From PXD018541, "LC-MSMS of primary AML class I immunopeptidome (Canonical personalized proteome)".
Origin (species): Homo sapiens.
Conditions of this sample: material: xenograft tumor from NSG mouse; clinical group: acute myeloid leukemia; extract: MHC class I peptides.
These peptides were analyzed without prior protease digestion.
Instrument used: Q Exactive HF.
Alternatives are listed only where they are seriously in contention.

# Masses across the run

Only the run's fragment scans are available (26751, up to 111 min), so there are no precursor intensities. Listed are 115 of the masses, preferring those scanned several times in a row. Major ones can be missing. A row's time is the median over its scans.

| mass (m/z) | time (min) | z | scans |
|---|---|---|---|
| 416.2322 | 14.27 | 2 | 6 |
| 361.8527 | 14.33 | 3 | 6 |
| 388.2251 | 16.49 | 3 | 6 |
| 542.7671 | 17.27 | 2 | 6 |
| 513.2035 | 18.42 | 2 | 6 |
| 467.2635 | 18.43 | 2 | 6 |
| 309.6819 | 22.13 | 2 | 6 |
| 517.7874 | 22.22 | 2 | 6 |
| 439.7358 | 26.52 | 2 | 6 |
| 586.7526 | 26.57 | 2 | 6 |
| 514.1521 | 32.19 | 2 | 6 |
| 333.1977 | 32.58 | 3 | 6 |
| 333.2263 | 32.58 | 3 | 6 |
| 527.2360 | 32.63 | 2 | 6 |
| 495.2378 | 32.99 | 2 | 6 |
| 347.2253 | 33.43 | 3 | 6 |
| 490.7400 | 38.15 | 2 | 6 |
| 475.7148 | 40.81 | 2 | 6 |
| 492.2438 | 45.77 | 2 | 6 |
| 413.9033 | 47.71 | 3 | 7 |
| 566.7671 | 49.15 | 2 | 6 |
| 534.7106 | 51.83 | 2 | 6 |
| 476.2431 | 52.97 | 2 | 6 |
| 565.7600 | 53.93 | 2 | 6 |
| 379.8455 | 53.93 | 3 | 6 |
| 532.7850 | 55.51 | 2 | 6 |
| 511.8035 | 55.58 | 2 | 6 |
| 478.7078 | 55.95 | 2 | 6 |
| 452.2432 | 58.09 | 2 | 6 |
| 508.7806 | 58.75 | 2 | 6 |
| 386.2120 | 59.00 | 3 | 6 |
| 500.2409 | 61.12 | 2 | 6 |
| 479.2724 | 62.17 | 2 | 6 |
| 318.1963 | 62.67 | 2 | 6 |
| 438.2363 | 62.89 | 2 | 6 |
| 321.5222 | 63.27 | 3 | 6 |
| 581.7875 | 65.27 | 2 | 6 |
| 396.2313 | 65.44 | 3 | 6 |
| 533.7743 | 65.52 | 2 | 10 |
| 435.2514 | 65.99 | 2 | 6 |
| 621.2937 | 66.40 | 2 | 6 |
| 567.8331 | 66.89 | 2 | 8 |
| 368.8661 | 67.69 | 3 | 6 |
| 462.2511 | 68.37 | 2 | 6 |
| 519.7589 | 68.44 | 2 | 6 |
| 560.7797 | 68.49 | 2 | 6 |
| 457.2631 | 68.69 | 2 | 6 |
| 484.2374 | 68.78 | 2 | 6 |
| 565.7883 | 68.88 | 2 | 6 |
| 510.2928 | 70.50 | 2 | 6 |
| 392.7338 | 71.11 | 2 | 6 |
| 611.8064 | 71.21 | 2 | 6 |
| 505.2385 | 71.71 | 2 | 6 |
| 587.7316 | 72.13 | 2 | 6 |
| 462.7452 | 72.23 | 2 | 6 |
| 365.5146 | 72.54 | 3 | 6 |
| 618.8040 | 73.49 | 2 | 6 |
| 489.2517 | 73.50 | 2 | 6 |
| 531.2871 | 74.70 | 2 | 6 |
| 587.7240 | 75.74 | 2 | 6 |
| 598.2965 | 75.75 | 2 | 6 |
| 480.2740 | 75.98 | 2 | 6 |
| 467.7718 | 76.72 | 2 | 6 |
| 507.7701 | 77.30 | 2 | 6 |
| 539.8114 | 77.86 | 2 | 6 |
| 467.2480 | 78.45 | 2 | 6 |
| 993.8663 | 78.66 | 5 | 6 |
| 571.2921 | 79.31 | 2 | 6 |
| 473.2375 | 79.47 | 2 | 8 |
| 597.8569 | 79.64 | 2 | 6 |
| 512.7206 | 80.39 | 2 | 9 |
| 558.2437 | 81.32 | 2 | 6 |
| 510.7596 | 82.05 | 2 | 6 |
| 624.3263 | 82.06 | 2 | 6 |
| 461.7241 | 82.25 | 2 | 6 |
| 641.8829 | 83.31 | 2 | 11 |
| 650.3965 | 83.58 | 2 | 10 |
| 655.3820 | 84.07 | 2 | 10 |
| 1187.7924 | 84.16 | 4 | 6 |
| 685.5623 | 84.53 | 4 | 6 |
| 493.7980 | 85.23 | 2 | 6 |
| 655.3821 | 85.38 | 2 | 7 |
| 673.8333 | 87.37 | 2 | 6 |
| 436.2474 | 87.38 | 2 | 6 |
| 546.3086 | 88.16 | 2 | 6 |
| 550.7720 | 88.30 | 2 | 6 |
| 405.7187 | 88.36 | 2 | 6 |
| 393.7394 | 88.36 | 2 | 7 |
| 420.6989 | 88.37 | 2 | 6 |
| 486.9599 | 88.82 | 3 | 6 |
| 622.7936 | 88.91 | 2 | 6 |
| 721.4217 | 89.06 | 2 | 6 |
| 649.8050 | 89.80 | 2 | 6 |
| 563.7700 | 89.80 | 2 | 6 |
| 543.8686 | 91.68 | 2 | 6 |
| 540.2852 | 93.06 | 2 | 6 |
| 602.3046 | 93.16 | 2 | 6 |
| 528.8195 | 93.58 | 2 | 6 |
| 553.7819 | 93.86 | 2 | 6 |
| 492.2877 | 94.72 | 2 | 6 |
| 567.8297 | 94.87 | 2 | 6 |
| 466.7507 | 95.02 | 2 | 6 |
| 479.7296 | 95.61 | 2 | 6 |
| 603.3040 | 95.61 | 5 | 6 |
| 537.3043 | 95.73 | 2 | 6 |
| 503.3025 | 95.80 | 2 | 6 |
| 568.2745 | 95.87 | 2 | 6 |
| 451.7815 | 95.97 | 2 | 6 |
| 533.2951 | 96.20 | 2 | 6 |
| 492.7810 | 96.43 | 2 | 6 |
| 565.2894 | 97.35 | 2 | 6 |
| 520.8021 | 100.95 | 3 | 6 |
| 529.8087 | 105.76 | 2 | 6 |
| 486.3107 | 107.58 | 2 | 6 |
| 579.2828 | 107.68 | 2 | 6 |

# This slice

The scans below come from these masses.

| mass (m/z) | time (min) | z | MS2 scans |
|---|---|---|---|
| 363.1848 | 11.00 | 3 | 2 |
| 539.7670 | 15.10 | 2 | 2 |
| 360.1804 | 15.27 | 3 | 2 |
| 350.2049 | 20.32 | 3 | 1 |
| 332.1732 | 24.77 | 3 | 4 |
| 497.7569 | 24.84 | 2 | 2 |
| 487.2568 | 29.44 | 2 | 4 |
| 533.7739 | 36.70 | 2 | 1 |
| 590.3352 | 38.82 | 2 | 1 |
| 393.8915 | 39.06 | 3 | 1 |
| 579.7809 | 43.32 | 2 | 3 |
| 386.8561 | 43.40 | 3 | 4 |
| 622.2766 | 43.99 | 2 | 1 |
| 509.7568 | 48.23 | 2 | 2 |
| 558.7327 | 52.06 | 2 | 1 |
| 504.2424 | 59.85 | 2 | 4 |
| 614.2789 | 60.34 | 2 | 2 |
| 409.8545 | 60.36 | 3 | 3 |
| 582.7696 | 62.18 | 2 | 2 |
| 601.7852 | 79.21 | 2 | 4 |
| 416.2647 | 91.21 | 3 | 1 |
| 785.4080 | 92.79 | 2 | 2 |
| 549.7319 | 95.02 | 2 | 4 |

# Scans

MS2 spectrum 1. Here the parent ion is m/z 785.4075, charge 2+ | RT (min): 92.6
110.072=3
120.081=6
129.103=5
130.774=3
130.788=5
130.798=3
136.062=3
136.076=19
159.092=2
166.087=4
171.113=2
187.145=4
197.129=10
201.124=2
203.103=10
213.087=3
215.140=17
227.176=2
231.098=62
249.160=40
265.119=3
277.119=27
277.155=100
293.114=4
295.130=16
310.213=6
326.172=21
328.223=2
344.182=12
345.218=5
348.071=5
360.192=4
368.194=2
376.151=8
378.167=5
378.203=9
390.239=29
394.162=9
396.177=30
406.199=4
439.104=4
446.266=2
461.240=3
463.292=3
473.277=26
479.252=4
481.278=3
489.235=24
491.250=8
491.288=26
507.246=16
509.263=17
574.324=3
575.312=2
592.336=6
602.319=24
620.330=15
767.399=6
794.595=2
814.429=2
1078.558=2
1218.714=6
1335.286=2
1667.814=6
Matches: no reliable match

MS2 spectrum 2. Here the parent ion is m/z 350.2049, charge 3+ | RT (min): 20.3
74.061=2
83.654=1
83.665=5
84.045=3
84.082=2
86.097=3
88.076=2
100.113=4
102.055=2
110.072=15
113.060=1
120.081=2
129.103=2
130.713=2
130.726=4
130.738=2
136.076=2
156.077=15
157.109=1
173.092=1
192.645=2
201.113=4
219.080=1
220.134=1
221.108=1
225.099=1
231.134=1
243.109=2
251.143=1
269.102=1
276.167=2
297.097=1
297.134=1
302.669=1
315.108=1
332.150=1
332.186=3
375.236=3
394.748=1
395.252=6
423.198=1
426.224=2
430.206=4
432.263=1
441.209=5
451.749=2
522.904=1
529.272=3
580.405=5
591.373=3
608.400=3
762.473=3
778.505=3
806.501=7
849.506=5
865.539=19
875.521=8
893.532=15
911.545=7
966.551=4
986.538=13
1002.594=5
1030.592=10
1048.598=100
Matches:
1. RRVPVPTSH (0.99)
Assigned peaks:
ion	m/z
imm. T	74.061
imm. H	110.072
y1	156.077
b2++	157.109
y4++	221.108
y2-H2O	225.099
y2	243.109
b7-H2O++	394.748
b3-NH3	395.252
y4-H2O	423.198
y4	441.209
a5	580.405
b5-NH3	591.373
b5	608.400
a7	778.505
b7	806.501
a8	865.539
b8-H2O	875.521
b8	893.532
prec	1048.598

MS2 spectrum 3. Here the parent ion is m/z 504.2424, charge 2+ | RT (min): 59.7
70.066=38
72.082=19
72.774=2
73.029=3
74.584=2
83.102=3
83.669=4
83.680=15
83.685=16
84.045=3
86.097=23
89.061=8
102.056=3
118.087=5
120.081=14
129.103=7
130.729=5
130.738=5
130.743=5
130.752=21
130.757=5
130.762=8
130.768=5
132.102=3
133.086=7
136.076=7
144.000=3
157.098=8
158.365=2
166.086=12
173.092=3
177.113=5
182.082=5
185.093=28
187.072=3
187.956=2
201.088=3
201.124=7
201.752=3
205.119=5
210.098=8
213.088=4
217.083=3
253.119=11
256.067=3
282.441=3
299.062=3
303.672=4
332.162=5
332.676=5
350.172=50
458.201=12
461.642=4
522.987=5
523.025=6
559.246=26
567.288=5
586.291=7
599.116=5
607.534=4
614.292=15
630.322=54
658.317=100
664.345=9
Matches:
1. REGDTVPSF (0.98)
Assigned peaks:
ion	m/z
imm. P	70.066
imm. V	72.082
imm. E-H2O	84.045
imm. E	102.056
imm. F	120.081
internal PS-CO	157.098
y1	166.086
internal PS	185.093
internal EG	187.072
internal TV	201.124
internal DT	217.083
y2	253.119
y3-H2O	332.162
y3	350.172
b4	458.201
b5	559.246
a6	630.322
b6	658.317

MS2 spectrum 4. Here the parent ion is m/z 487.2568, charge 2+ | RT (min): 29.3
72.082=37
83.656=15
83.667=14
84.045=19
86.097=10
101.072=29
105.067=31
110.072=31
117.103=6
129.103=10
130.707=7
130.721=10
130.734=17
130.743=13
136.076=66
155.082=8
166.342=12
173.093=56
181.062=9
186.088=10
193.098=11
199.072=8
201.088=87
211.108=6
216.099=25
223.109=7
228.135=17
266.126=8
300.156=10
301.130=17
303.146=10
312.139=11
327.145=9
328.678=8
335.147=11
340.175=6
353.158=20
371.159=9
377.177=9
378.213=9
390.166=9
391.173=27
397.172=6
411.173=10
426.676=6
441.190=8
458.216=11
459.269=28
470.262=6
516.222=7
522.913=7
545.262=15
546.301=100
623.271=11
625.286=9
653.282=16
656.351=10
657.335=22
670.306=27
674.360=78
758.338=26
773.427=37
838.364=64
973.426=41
Matches:
1. AEVQSNRGL (0.99)
Assigned peaks:
ion	m/z
imm. V	72.082
imm. E-H2O	84.045
imm. L/I	86.097
imm. Q	101.072
a2	173.093
b2	201.088
b3	300.156
y6-H2O++	328.678
y7-H2O++	378.213
y4	459.269
y5	546.301
y6-H2O	656.351
y6-NH3	657.335
y6	674.360
y7	773.427

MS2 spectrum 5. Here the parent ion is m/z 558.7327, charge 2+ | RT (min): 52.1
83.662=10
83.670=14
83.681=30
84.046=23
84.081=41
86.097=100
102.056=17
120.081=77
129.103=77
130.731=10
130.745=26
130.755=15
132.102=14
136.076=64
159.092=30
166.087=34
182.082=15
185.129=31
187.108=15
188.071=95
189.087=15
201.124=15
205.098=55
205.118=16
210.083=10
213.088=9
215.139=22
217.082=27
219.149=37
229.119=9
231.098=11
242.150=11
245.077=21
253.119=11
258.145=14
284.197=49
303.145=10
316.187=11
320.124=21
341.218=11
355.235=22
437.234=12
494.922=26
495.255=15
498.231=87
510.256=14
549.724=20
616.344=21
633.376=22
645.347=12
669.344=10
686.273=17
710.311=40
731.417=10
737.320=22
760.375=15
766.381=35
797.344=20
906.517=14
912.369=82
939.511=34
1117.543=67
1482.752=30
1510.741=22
Matches:
1. REPDPDSDW (0.98)
Assigned peaks:
ion	m/z
imm. E-H2O	84.046
imm. E	102.056
imm. W	159.092
y1	205.098
y2	320.124
b4	498.231
prec-H2O++	549.724
b6	710.311
b7	797.344
b8	912.369

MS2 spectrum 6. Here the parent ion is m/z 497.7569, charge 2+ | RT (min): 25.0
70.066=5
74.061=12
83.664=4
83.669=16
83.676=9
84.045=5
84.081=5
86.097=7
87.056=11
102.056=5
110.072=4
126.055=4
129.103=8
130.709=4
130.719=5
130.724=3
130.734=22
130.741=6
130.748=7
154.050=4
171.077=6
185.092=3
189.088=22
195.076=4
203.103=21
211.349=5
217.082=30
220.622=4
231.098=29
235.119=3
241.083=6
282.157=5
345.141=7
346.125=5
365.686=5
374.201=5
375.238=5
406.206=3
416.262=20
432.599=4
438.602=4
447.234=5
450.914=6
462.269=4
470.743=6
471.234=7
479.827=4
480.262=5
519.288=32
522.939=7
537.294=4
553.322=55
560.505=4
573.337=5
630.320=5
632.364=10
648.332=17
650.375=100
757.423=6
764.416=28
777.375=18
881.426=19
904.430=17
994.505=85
Matches:
1. TENPHGARL (0.99)
Assigned peaks:
ion	m/z
imm. P	70.066
a1	74.061
imm. E-H2O	84.045
imm. L/I	86.097
imm. N	87.056
imm. E	102.056
imm. H	110.072
a2	203.103
b2	231.098
b3	345.141
y7-NH3++	374.201
y4	416.262
y8++	447.234
y5	553.322
y6	650.375
y7	764.416
prec	994.505
Probable co-eluting peptide: SEEEGSSRL, charge 2, m/z 497.23; its peaks: b2 217.082, b3 346.125, y3 375.238, y4 462.269, y5 519.288, y6 648.332, y7 777.375

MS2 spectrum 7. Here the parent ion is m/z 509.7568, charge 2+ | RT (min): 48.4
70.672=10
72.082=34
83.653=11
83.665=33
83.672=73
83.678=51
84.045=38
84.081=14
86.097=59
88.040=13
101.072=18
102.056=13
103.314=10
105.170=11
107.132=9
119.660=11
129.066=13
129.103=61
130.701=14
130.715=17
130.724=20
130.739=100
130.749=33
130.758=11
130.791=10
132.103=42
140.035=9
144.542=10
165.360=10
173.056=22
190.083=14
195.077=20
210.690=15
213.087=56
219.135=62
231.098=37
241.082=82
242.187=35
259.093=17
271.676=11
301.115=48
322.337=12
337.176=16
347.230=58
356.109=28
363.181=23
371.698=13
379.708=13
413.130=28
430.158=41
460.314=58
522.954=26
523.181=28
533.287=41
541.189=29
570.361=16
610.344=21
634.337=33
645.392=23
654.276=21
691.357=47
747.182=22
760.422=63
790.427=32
Matches:
1. EEDGQLKSL (0.99)
Assigned peaks:
ion	m/z
imm. E-H2O	84.045
imm. K-NH3	84.081
imm. L/I	86.097
imm. D	88.040
imm. Q	101.072
a1	102.056
y1	132.103
y2	219.135
a2	231.098
b2-H2O	241.082
b2	259.093
internal DGQ	301.115
y3	347.230
b3-H2O	356.109
b4-H2O	413.130
internal EDGQ	430.158
y4	460.314
b5-H2O	541.189
y5-H2O	570.361
y6	645.392
b6-H2O	654.276
y7	760.422

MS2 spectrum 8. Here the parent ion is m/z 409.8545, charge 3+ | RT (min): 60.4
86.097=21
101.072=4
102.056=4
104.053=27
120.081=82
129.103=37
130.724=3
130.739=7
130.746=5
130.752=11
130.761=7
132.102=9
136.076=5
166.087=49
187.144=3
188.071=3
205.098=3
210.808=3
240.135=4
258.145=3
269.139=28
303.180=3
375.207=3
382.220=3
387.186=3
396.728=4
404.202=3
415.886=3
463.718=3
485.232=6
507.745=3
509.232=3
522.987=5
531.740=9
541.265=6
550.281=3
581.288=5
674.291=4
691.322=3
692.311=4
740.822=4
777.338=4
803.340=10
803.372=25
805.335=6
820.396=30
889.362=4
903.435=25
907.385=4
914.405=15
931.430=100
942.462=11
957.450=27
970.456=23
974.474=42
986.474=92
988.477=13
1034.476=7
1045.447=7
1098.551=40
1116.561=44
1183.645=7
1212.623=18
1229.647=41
Matches:
1. KEEEMRQMF (0.99)
Assigned peaks:
ion	m/z
imm. Q	101.072
imm. E	102.056
imm. M	104.053
imm. F	120.081
y1	166.087
b2-H2O	240.135
b2	258.145
b3	387.186
b8++	531.740
y4	581.288
b6	803.372
a7	903.435
b7-NH3	914.405
b7	931.430
b8-NH3	1045.447

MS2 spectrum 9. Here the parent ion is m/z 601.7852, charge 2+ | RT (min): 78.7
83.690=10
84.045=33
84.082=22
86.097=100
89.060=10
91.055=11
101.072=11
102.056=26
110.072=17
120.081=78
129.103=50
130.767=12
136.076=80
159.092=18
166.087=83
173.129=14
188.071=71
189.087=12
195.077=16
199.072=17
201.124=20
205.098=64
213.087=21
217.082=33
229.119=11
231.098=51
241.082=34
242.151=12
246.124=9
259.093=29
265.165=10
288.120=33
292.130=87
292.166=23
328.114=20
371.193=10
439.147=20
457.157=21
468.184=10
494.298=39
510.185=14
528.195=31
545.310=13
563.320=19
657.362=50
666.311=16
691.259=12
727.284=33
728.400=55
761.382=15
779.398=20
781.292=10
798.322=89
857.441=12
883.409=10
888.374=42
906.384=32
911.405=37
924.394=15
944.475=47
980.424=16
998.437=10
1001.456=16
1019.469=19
Matches:
1. EESEAYKSLF (0.99)
Assigned peaks:
ion	m/z
imm. E-H2O	84.045
imm. K-NH3	84.082
imm. L/I	86.097
a1	102.056
imm. F	120.081
imm. Y	136.076
y1	166.087
internal SL-CO	173.129
internal ES-CO	189.087
internal ES-H2O	199.072
internal SL	201.124
internal ES	217.082
a2	231.098
b2-H2O	241.082
b2	259.093
internal SEA	288.120
internal YK	292.166
b3-H2O	328.114
b4-H2O	457.157
y4	494.298
b5-H2O	528.195
y5	657.362
b6-H2O	691.259
y6	728.400
y7	857.441
b8-H2O	906.384
b8	924.394
y8	944.475
b9-H2O	1019.469
Probable co-eluting peptide: NEHSMQALSW, charge 2, m/z 601.77; its peaks: y1 205.098, y2 292.130, b4 468.184, b6 727.284, b7 798.322, b8 911.405, b9 998.437

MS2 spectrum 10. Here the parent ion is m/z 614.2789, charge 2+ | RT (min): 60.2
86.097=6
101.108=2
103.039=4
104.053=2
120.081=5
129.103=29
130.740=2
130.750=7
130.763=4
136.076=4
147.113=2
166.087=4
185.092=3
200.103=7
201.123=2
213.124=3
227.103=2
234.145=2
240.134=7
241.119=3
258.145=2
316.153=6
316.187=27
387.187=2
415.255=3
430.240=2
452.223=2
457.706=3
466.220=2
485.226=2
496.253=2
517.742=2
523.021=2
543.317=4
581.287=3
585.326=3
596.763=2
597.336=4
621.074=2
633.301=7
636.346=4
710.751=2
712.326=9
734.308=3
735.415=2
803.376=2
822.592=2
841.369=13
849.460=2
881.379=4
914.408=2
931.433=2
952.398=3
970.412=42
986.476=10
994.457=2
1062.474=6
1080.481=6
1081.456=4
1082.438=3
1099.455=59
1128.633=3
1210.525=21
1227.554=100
Same neutral mass as scan 8, in a different charge state and at about the same time. The peaks in common include that scan's b2, b3, b6, b7, y1 and y4.
Matches:
1. KEEEMRQMF (0.99)
Assigned peaks:
ion	m/z
a1	101.108
imm. M	104.053
imm. F	120.081
y1	166.087
b2-H2O	240.134
b2-NH3	241.119
b2	258.145
b3	387.187
b7-NH3++	457.706
b7++	466.220
y4	581.287
y5	712.326
b6	803.376
y6	841.369
b7-NH3	914.408
b7	931.433
y7-H2O	952.398
y7	970.412
b8	1062.474
y8-NH3	1082.438
y8	1099.455
prec	1227.554

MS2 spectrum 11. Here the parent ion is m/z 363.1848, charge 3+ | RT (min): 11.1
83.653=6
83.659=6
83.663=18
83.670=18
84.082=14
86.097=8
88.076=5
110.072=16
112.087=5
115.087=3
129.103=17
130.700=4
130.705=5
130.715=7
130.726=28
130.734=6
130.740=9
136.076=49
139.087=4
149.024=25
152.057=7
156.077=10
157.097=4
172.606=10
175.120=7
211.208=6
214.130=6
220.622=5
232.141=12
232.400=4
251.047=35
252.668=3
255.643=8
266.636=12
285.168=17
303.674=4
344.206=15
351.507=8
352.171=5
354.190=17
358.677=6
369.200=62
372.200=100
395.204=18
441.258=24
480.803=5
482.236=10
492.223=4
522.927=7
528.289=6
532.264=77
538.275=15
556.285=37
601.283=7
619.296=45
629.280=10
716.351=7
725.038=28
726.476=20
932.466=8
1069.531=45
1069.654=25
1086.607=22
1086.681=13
Matches:
1. RQSPSYGRH (0.99)
Assigned peaks:
ion	m/z
imm. H	110.072
imm. R-NH3	112.087
imm. Y	136.076
y1	156.077
internal GR	214.130
y4++	266.636
b2	285.168
a3	344.206
y3-NH3	352.171
b3-H2O	354.190
y6++	358.677
y3	369.200
b3	372.200
a5	528.289
y4	532.264
b5-H2O	538.275
b5	556.285
y5-H2O	601.283
y5	619.296
y6	716.351
b8	932.466

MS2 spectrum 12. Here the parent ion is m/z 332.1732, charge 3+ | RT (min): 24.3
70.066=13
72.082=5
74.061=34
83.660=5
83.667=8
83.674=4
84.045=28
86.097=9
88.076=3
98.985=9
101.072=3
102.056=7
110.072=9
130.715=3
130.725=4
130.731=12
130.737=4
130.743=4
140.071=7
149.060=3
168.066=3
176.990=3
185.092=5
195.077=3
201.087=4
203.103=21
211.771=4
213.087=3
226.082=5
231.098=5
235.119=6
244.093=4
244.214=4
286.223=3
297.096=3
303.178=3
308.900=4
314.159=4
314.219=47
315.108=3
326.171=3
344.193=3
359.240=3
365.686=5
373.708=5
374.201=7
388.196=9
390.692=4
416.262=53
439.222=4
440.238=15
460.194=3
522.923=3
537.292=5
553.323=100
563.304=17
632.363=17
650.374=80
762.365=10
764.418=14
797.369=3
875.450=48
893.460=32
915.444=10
Same neutral mass as scan 6, at another charge. The peaks in common include scan 6's b2, y4, y5, y6 and y7.
Matches:
1. TENPHGARL (0.99)
Assigned peaks:
ion	m/z
imm. P	70.066
a1	74.061
imm. E-H2O	84.045
imm. L/I	86.097
imm. E	102.056
imm. H	110.072
a2	203.103
b2-H2O	213.087
internal EN-H2O	226.082
b2	231.098
internal PH	235.119
internal EN	244.093
prec-H2O+++	326.171
y3	359.240
y7-NH3++	374.201
y4	416.262
y5	553.323
y6	650.374
y7	764.418
y8-H2O	875.450
y8	893.460

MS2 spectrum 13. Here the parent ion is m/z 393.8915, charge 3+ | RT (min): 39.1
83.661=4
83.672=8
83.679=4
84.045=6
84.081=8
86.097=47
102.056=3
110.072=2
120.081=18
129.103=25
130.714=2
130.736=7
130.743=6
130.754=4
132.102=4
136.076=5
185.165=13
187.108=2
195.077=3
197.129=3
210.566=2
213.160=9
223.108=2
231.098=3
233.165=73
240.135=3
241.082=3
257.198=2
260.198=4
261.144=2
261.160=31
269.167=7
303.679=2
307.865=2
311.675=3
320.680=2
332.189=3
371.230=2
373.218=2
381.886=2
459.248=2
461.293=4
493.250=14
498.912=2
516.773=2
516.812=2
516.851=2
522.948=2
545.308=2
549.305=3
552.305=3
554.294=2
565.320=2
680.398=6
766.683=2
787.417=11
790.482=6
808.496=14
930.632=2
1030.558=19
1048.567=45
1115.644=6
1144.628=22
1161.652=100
Matches:
1. EEIKKYEKL (0.99)
Assigned peaks:
ion	m/z
imm. E-H2O	84.045
imm. K-NH3	84.081
imm. L/I	86.097
a1	102.056
y1	132.102
imm. Y	136.076
a2	231.098
b2-H2O	241.082
y2	260.198
y7+++	307.865
y5-NH3++	332.189
y3-H2O	371.230
y7++	461.293
y8-H2O++	516.812
internal KKYE	549.305
y4	552.305
y5	680.398
y6-H2O	790.482
y6	808.496
b8-H2O	1030.558
b8	1048.567

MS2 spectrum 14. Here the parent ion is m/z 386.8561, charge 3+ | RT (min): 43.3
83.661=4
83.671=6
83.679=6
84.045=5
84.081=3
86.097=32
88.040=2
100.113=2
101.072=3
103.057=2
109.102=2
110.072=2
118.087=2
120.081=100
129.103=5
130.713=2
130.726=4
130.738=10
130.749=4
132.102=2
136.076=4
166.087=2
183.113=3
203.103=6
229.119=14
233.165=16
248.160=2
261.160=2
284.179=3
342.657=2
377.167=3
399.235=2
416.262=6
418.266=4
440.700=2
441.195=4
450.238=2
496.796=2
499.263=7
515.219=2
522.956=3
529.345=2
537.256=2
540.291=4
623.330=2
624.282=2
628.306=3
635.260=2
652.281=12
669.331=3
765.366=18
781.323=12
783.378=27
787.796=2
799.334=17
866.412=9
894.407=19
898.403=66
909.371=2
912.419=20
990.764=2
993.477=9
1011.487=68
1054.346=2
Matches:
1. FLDNERHEV (0.99)
Assigned peaks:
ion	m/z
imm. E-H2O	84.045
imm. L/I	86.097
imm. D	88.040
imm. H	110.072
y1	118.087
imm. F	120.081
y2-H2O	229.119
a2	233.165
b2	261.160
y7-H2O++	440.700
y7-NH3++	441.195
internal DNER	515.219
internal NERH	537.256
y4	540.291
y5	669.331
y6-H2O	765.366
y6	783.378
y7	898.403
y8-H2O	993.477
y8	1011.487

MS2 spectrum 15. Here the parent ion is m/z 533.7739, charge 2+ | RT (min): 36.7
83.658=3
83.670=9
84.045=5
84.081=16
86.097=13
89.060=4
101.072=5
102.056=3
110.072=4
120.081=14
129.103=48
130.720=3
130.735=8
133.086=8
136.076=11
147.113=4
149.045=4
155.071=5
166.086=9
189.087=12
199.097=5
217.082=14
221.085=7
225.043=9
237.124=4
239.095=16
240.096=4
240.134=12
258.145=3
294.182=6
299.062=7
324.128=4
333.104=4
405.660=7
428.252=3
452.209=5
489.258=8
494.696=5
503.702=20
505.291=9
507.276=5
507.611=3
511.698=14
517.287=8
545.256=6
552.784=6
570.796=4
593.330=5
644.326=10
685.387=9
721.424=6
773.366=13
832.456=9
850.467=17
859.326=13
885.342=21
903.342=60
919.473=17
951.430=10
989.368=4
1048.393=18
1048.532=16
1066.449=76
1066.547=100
Matches:
1. SEEKAVEKF (0.99)
Assigned peaks:
ion	m/z
imm. E-H2O	84.045
imm. K-NH3	84.081
imm. E	102.056
imm. F	120.081
y1	166.086
a2	189.087
b2	217.082
y2	294.182
b5	545.256
y5	593.330
b6	644.326
y6	721.424
b7	773.366
y7-H2O	832.456
y7	850.467
prec	1066.547

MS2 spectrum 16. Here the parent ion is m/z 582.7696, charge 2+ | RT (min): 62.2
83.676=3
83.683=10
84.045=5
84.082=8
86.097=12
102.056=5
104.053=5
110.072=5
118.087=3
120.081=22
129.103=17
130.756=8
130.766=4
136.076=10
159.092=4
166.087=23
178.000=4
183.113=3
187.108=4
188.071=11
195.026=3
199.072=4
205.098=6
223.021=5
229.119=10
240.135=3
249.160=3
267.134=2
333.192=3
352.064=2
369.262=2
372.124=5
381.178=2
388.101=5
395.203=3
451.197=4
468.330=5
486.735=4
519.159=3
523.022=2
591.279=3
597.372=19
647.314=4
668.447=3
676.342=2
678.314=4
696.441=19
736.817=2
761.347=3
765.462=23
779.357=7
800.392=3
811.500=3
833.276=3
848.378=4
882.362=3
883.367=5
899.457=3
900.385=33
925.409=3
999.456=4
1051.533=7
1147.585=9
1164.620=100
Matches:
1. KEHFQDDVF (0.90)
Assigned peaks:
ion	m/z
imm. E-H2O	84.045
imm. K-NH3	84.082
imm. E	102.056
imm. H	110.072
imm. F	120.081
y1	166.087
b2-H2O	240.135
b3	395.203
b7-H2O	882.362
b7-NH3	883.367
b7	900.385
b8	999.456

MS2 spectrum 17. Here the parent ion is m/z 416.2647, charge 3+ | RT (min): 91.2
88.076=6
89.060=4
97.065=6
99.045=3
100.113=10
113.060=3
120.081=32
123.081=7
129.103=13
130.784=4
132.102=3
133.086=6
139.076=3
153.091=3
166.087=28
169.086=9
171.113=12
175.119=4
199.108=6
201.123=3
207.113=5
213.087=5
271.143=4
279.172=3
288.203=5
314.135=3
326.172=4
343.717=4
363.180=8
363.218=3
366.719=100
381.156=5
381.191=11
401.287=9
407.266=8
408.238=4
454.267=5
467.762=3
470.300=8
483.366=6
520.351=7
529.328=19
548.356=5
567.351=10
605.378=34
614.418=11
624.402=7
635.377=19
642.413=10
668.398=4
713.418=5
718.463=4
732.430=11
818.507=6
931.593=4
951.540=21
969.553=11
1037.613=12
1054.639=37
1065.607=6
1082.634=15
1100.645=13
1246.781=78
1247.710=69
Matches:
1. MRLKIGFILR (0.99)
Assigned peaks:
ion	m/z
imm. F	120.081
y1	175.119
b3++	201.123
y2	288.203
y3	401.287
b4	529.328
y4	548.356
y5	605.378
a5	614.418
b5-H2O	624.402
b5	642.413
y6	718.463
prec	1246.781

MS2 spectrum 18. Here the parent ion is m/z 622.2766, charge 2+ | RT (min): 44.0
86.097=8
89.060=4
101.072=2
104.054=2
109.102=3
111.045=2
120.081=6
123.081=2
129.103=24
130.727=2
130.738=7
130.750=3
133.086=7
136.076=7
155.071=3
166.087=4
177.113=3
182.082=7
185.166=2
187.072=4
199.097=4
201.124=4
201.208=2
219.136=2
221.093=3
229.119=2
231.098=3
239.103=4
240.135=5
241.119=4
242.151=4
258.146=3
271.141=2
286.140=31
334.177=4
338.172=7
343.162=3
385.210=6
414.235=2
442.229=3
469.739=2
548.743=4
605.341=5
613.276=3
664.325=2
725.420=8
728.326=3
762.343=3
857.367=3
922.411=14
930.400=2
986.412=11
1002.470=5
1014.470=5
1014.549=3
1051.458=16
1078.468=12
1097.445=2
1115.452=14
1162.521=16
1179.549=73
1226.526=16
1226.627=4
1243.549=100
Relative to scan 10, this peptide measures about 16.00 Da heavier. The peaks in common include that scan's b2 and y1. Moved by the same mass: that scan's b8 to 1078.468, y5 to 728.326, y6 to 857.367, y7 to 986.412, y8 to 1115.452.
Matches:
1. KEEEM[Oxidation]RQMF (0.85)
Assigned peaks:
ion	m/z
imm. Q	101.072
imm. M	104.054
imm. F	120.081
y1	166.087
b2-H2O	240.135
b2-NH3	241.119
b2	258.146
prec-H2O++	613.276
y5-CH4SO	664.325
y5	728.326
y6	857.367
y7-CH4SO	922.411
b7-NH3	930.400
y7	986.412
b8-CH4SO	1014.470
y8-CH4SO	1051.458
b8	1078.468
y8-H2O	1097.445
y8	1115.452
prec	1243.549

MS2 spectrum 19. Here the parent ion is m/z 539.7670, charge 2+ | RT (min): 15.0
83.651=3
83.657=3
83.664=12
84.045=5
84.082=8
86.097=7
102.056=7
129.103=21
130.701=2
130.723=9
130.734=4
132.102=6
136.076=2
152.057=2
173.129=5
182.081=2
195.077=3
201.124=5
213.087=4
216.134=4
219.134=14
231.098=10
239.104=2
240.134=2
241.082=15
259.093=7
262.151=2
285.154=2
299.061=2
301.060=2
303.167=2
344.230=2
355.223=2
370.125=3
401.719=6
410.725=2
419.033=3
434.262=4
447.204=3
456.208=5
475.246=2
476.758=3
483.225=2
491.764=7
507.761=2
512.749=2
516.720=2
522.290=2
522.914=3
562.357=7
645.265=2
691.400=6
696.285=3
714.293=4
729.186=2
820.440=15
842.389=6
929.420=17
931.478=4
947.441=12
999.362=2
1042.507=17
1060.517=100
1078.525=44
Matches:
1. EEEEKSKSL (0.99)
Assigned peaks:
ion	m/z
imm. E-H2O	84.045
imm. K-NH3	84.082
imm. L/I	86.097
a1	102.056
y1	132.102
y2-H2O	201.124
y2	219.134
a2	231.098
b2-H2O	241.082
b2	259.093
internal SKS-H2O	285.154
internal SKS	303.167
internal KSK	344.230
b3-H2O	370.125
y7-H2O++	401.719
y7++	410.725
y4	434.262
y8++	475.246
y5	562.357
y6	691.400
b6-H2O	714.293
y7	820.440
b7-H2O	842.389
b8-H2O	929.420
y8-H2O	931.478
b8	947.441
prec	1078.525

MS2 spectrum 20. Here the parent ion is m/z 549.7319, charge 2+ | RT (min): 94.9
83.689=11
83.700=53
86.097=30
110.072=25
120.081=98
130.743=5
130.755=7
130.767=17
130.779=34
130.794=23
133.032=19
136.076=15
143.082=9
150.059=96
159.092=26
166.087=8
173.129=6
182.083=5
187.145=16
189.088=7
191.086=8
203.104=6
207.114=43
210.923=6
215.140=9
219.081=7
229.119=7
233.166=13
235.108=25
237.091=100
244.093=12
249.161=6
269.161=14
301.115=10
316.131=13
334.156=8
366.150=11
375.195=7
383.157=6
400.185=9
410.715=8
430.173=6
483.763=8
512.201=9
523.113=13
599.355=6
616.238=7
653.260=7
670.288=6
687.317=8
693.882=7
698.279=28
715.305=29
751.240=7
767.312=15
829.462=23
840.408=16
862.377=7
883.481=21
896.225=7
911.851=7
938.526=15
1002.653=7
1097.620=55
Matches:
1. WENEGVFSM (0.99)
Assigned peaks:
ion	m/z
imm. F	120.081
y1	150.059
imm. W	159.092
y2-H2O	219.081
y2	237.091
internal NEG	301.115
b2	316.131
y3-H2O	366.150
internal NEGV	400.185
b3	430.173
b5	616.238
b6-NH3	698.279
b6	715.305
b7	862.377

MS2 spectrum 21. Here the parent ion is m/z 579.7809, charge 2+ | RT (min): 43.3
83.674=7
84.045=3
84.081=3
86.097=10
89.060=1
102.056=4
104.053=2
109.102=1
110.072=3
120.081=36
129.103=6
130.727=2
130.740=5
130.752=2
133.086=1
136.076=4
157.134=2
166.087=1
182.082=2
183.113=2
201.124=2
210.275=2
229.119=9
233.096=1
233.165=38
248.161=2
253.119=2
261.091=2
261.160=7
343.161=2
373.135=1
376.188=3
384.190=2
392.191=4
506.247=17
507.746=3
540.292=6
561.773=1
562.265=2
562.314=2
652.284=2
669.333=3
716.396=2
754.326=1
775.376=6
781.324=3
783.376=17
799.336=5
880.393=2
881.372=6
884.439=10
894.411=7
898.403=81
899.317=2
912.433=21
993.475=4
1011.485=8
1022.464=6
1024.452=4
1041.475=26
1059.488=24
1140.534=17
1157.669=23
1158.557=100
Same neutral mass as scan 14, in a different charge state and at about the same time. The peaks in common include that scan's b2, y4, y5, y6, y7 and y8.
Matches:
1. FLDNERHEV (0.99)
Assigned peaks:
ion	m/z
imm. E-H2O	84.045
imm. L/I	86.097
imm. E	102.056
imm. H	110.072
imm. F	120.081
y2-H2O	229.119
a2	233.165
b2	261.160
internal LDN	343.161
b3	376.188
y3	384.190
y6++	392.191
y8++	506.247
y4	540.292
y5	669.333
b6	775.376
y6	783.376
y7-H2O	880.393
y7-NH3	881.372
a7	884.439
y7	898.403
b7	912.433
y8-H2O	993.475
y8	1011.485
b8-NH3	1024.452
b8	1041.475
prec	1158.557

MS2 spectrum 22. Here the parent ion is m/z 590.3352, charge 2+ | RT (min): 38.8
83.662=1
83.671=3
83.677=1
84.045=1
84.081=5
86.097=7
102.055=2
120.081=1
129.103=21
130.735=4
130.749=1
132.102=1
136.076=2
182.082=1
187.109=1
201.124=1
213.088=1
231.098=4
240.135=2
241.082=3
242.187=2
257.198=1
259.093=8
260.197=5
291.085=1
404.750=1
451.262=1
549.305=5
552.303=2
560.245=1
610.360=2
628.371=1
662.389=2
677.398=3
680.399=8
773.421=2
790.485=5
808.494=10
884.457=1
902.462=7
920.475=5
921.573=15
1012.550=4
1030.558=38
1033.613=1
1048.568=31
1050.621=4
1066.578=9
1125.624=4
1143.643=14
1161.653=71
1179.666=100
Same neutral mass as scan 13, at another charge and at about the same time. The peaks in common include that scan's b8, y1, y2, y4, y5 and y6.
Matches:
1. EEIKKYEKL (0.99)
Assigned peaks:
ion	m/z
imm. E-H2O	84.045
imm. K-NH3	84.081
imm. L/I	86.097
a1	102.055
y1	132.102
imm. Y	136.076
a2	231.098
b2-H2O	241.082
y2-H2O	242.187
b2	259.093
y2	260.197
y6++	404.750
internal KKYE	549.305
y4	552.303
b5-H2O	610.360
b5	628.371
y5-H2O	662.389
y5	680.399
b6-H2O	773.421
y6-H2O	790.485
y6	808.494
b7-H2O	902.462
b7	920.475
y7	921.573
b8-H2O	1030.558
b8	1048.568
y8	1050.621
prec	1179.666

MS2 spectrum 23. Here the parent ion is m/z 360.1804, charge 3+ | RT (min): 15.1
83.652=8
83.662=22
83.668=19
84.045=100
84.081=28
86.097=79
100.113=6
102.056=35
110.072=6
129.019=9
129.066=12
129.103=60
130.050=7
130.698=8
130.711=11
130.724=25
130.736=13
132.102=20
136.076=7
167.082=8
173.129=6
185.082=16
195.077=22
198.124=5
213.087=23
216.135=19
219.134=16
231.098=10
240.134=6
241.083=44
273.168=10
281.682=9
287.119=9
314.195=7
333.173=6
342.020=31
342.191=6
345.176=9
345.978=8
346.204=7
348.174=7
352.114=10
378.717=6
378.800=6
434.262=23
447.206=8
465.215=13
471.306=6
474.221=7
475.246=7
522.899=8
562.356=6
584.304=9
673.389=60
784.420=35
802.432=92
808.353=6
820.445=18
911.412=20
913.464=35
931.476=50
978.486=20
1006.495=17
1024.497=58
The same neutral mass as scan 19, in a different charge state and at about the same time. Recurring here: scan 19's y1, y2, y4, y5, y7 and y8++.
Matches:
1. EEEEKSKSL (0.99)
Assigned peaks:
ion	m/z
imm. E-H2O	84.045
imm. K-NH3	84.081
imm. L/I	86.097
a1	102.056
y1	132.102
y2	219.134
a2	231.098
b2-H2O	241.083
y5-NH3++	273.168
y5++	281.682
internal EKS	345.176
y6++	346.204
y4	434.262
b8-H2O++	465.215
b8++	474.221
y8++	475.246
y5	562.356
y6-H2O	673.389
y7-H2O	802.432
y7	820.445
y8-H2O	931.476

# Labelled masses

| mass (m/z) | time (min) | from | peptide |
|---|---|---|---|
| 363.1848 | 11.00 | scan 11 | RQSPSYGRH |
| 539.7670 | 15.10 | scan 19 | EEEEKSKSL |
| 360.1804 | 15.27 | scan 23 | EEEEKSKSL |
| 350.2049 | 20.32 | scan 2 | RRVPVPTSH |
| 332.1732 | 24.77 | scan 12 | TENPHGARL |
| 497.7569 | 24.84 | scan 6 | TENPHGARL |
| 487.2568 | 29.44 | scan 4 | AEVQSNRGL |
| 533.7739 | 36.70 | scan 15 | SEEKAVEKF |
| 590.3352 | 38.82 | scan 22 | EEIKKYEKL |
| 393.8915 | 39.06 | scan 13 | EEIKKYEKL |
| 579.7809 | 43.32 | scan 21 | FLDNERHEV |
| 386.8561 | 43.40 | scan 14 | FLDNERHEV |
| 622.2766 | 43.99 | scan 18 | KEEEM[Oxidation]RQMF |
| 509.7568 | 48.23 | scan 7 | EEDGQLKSL |
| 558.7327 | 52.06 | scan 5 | REPDPDSDW |
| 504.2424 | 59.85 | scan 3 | REGDTVPSF |
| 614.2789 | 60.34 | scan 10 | KEEEMRQMF |
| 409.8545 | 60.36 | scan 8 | KEEEMRQMF |
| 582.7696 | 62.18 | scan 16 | KEHFQDDVF |
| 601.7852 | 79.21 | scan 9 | EESEAYKSLF |
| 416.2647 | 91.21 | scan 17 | MRLKIGFILR |
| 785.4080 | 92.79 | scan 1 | unassigned |
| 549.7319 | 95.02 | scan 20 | WENEGVFSM |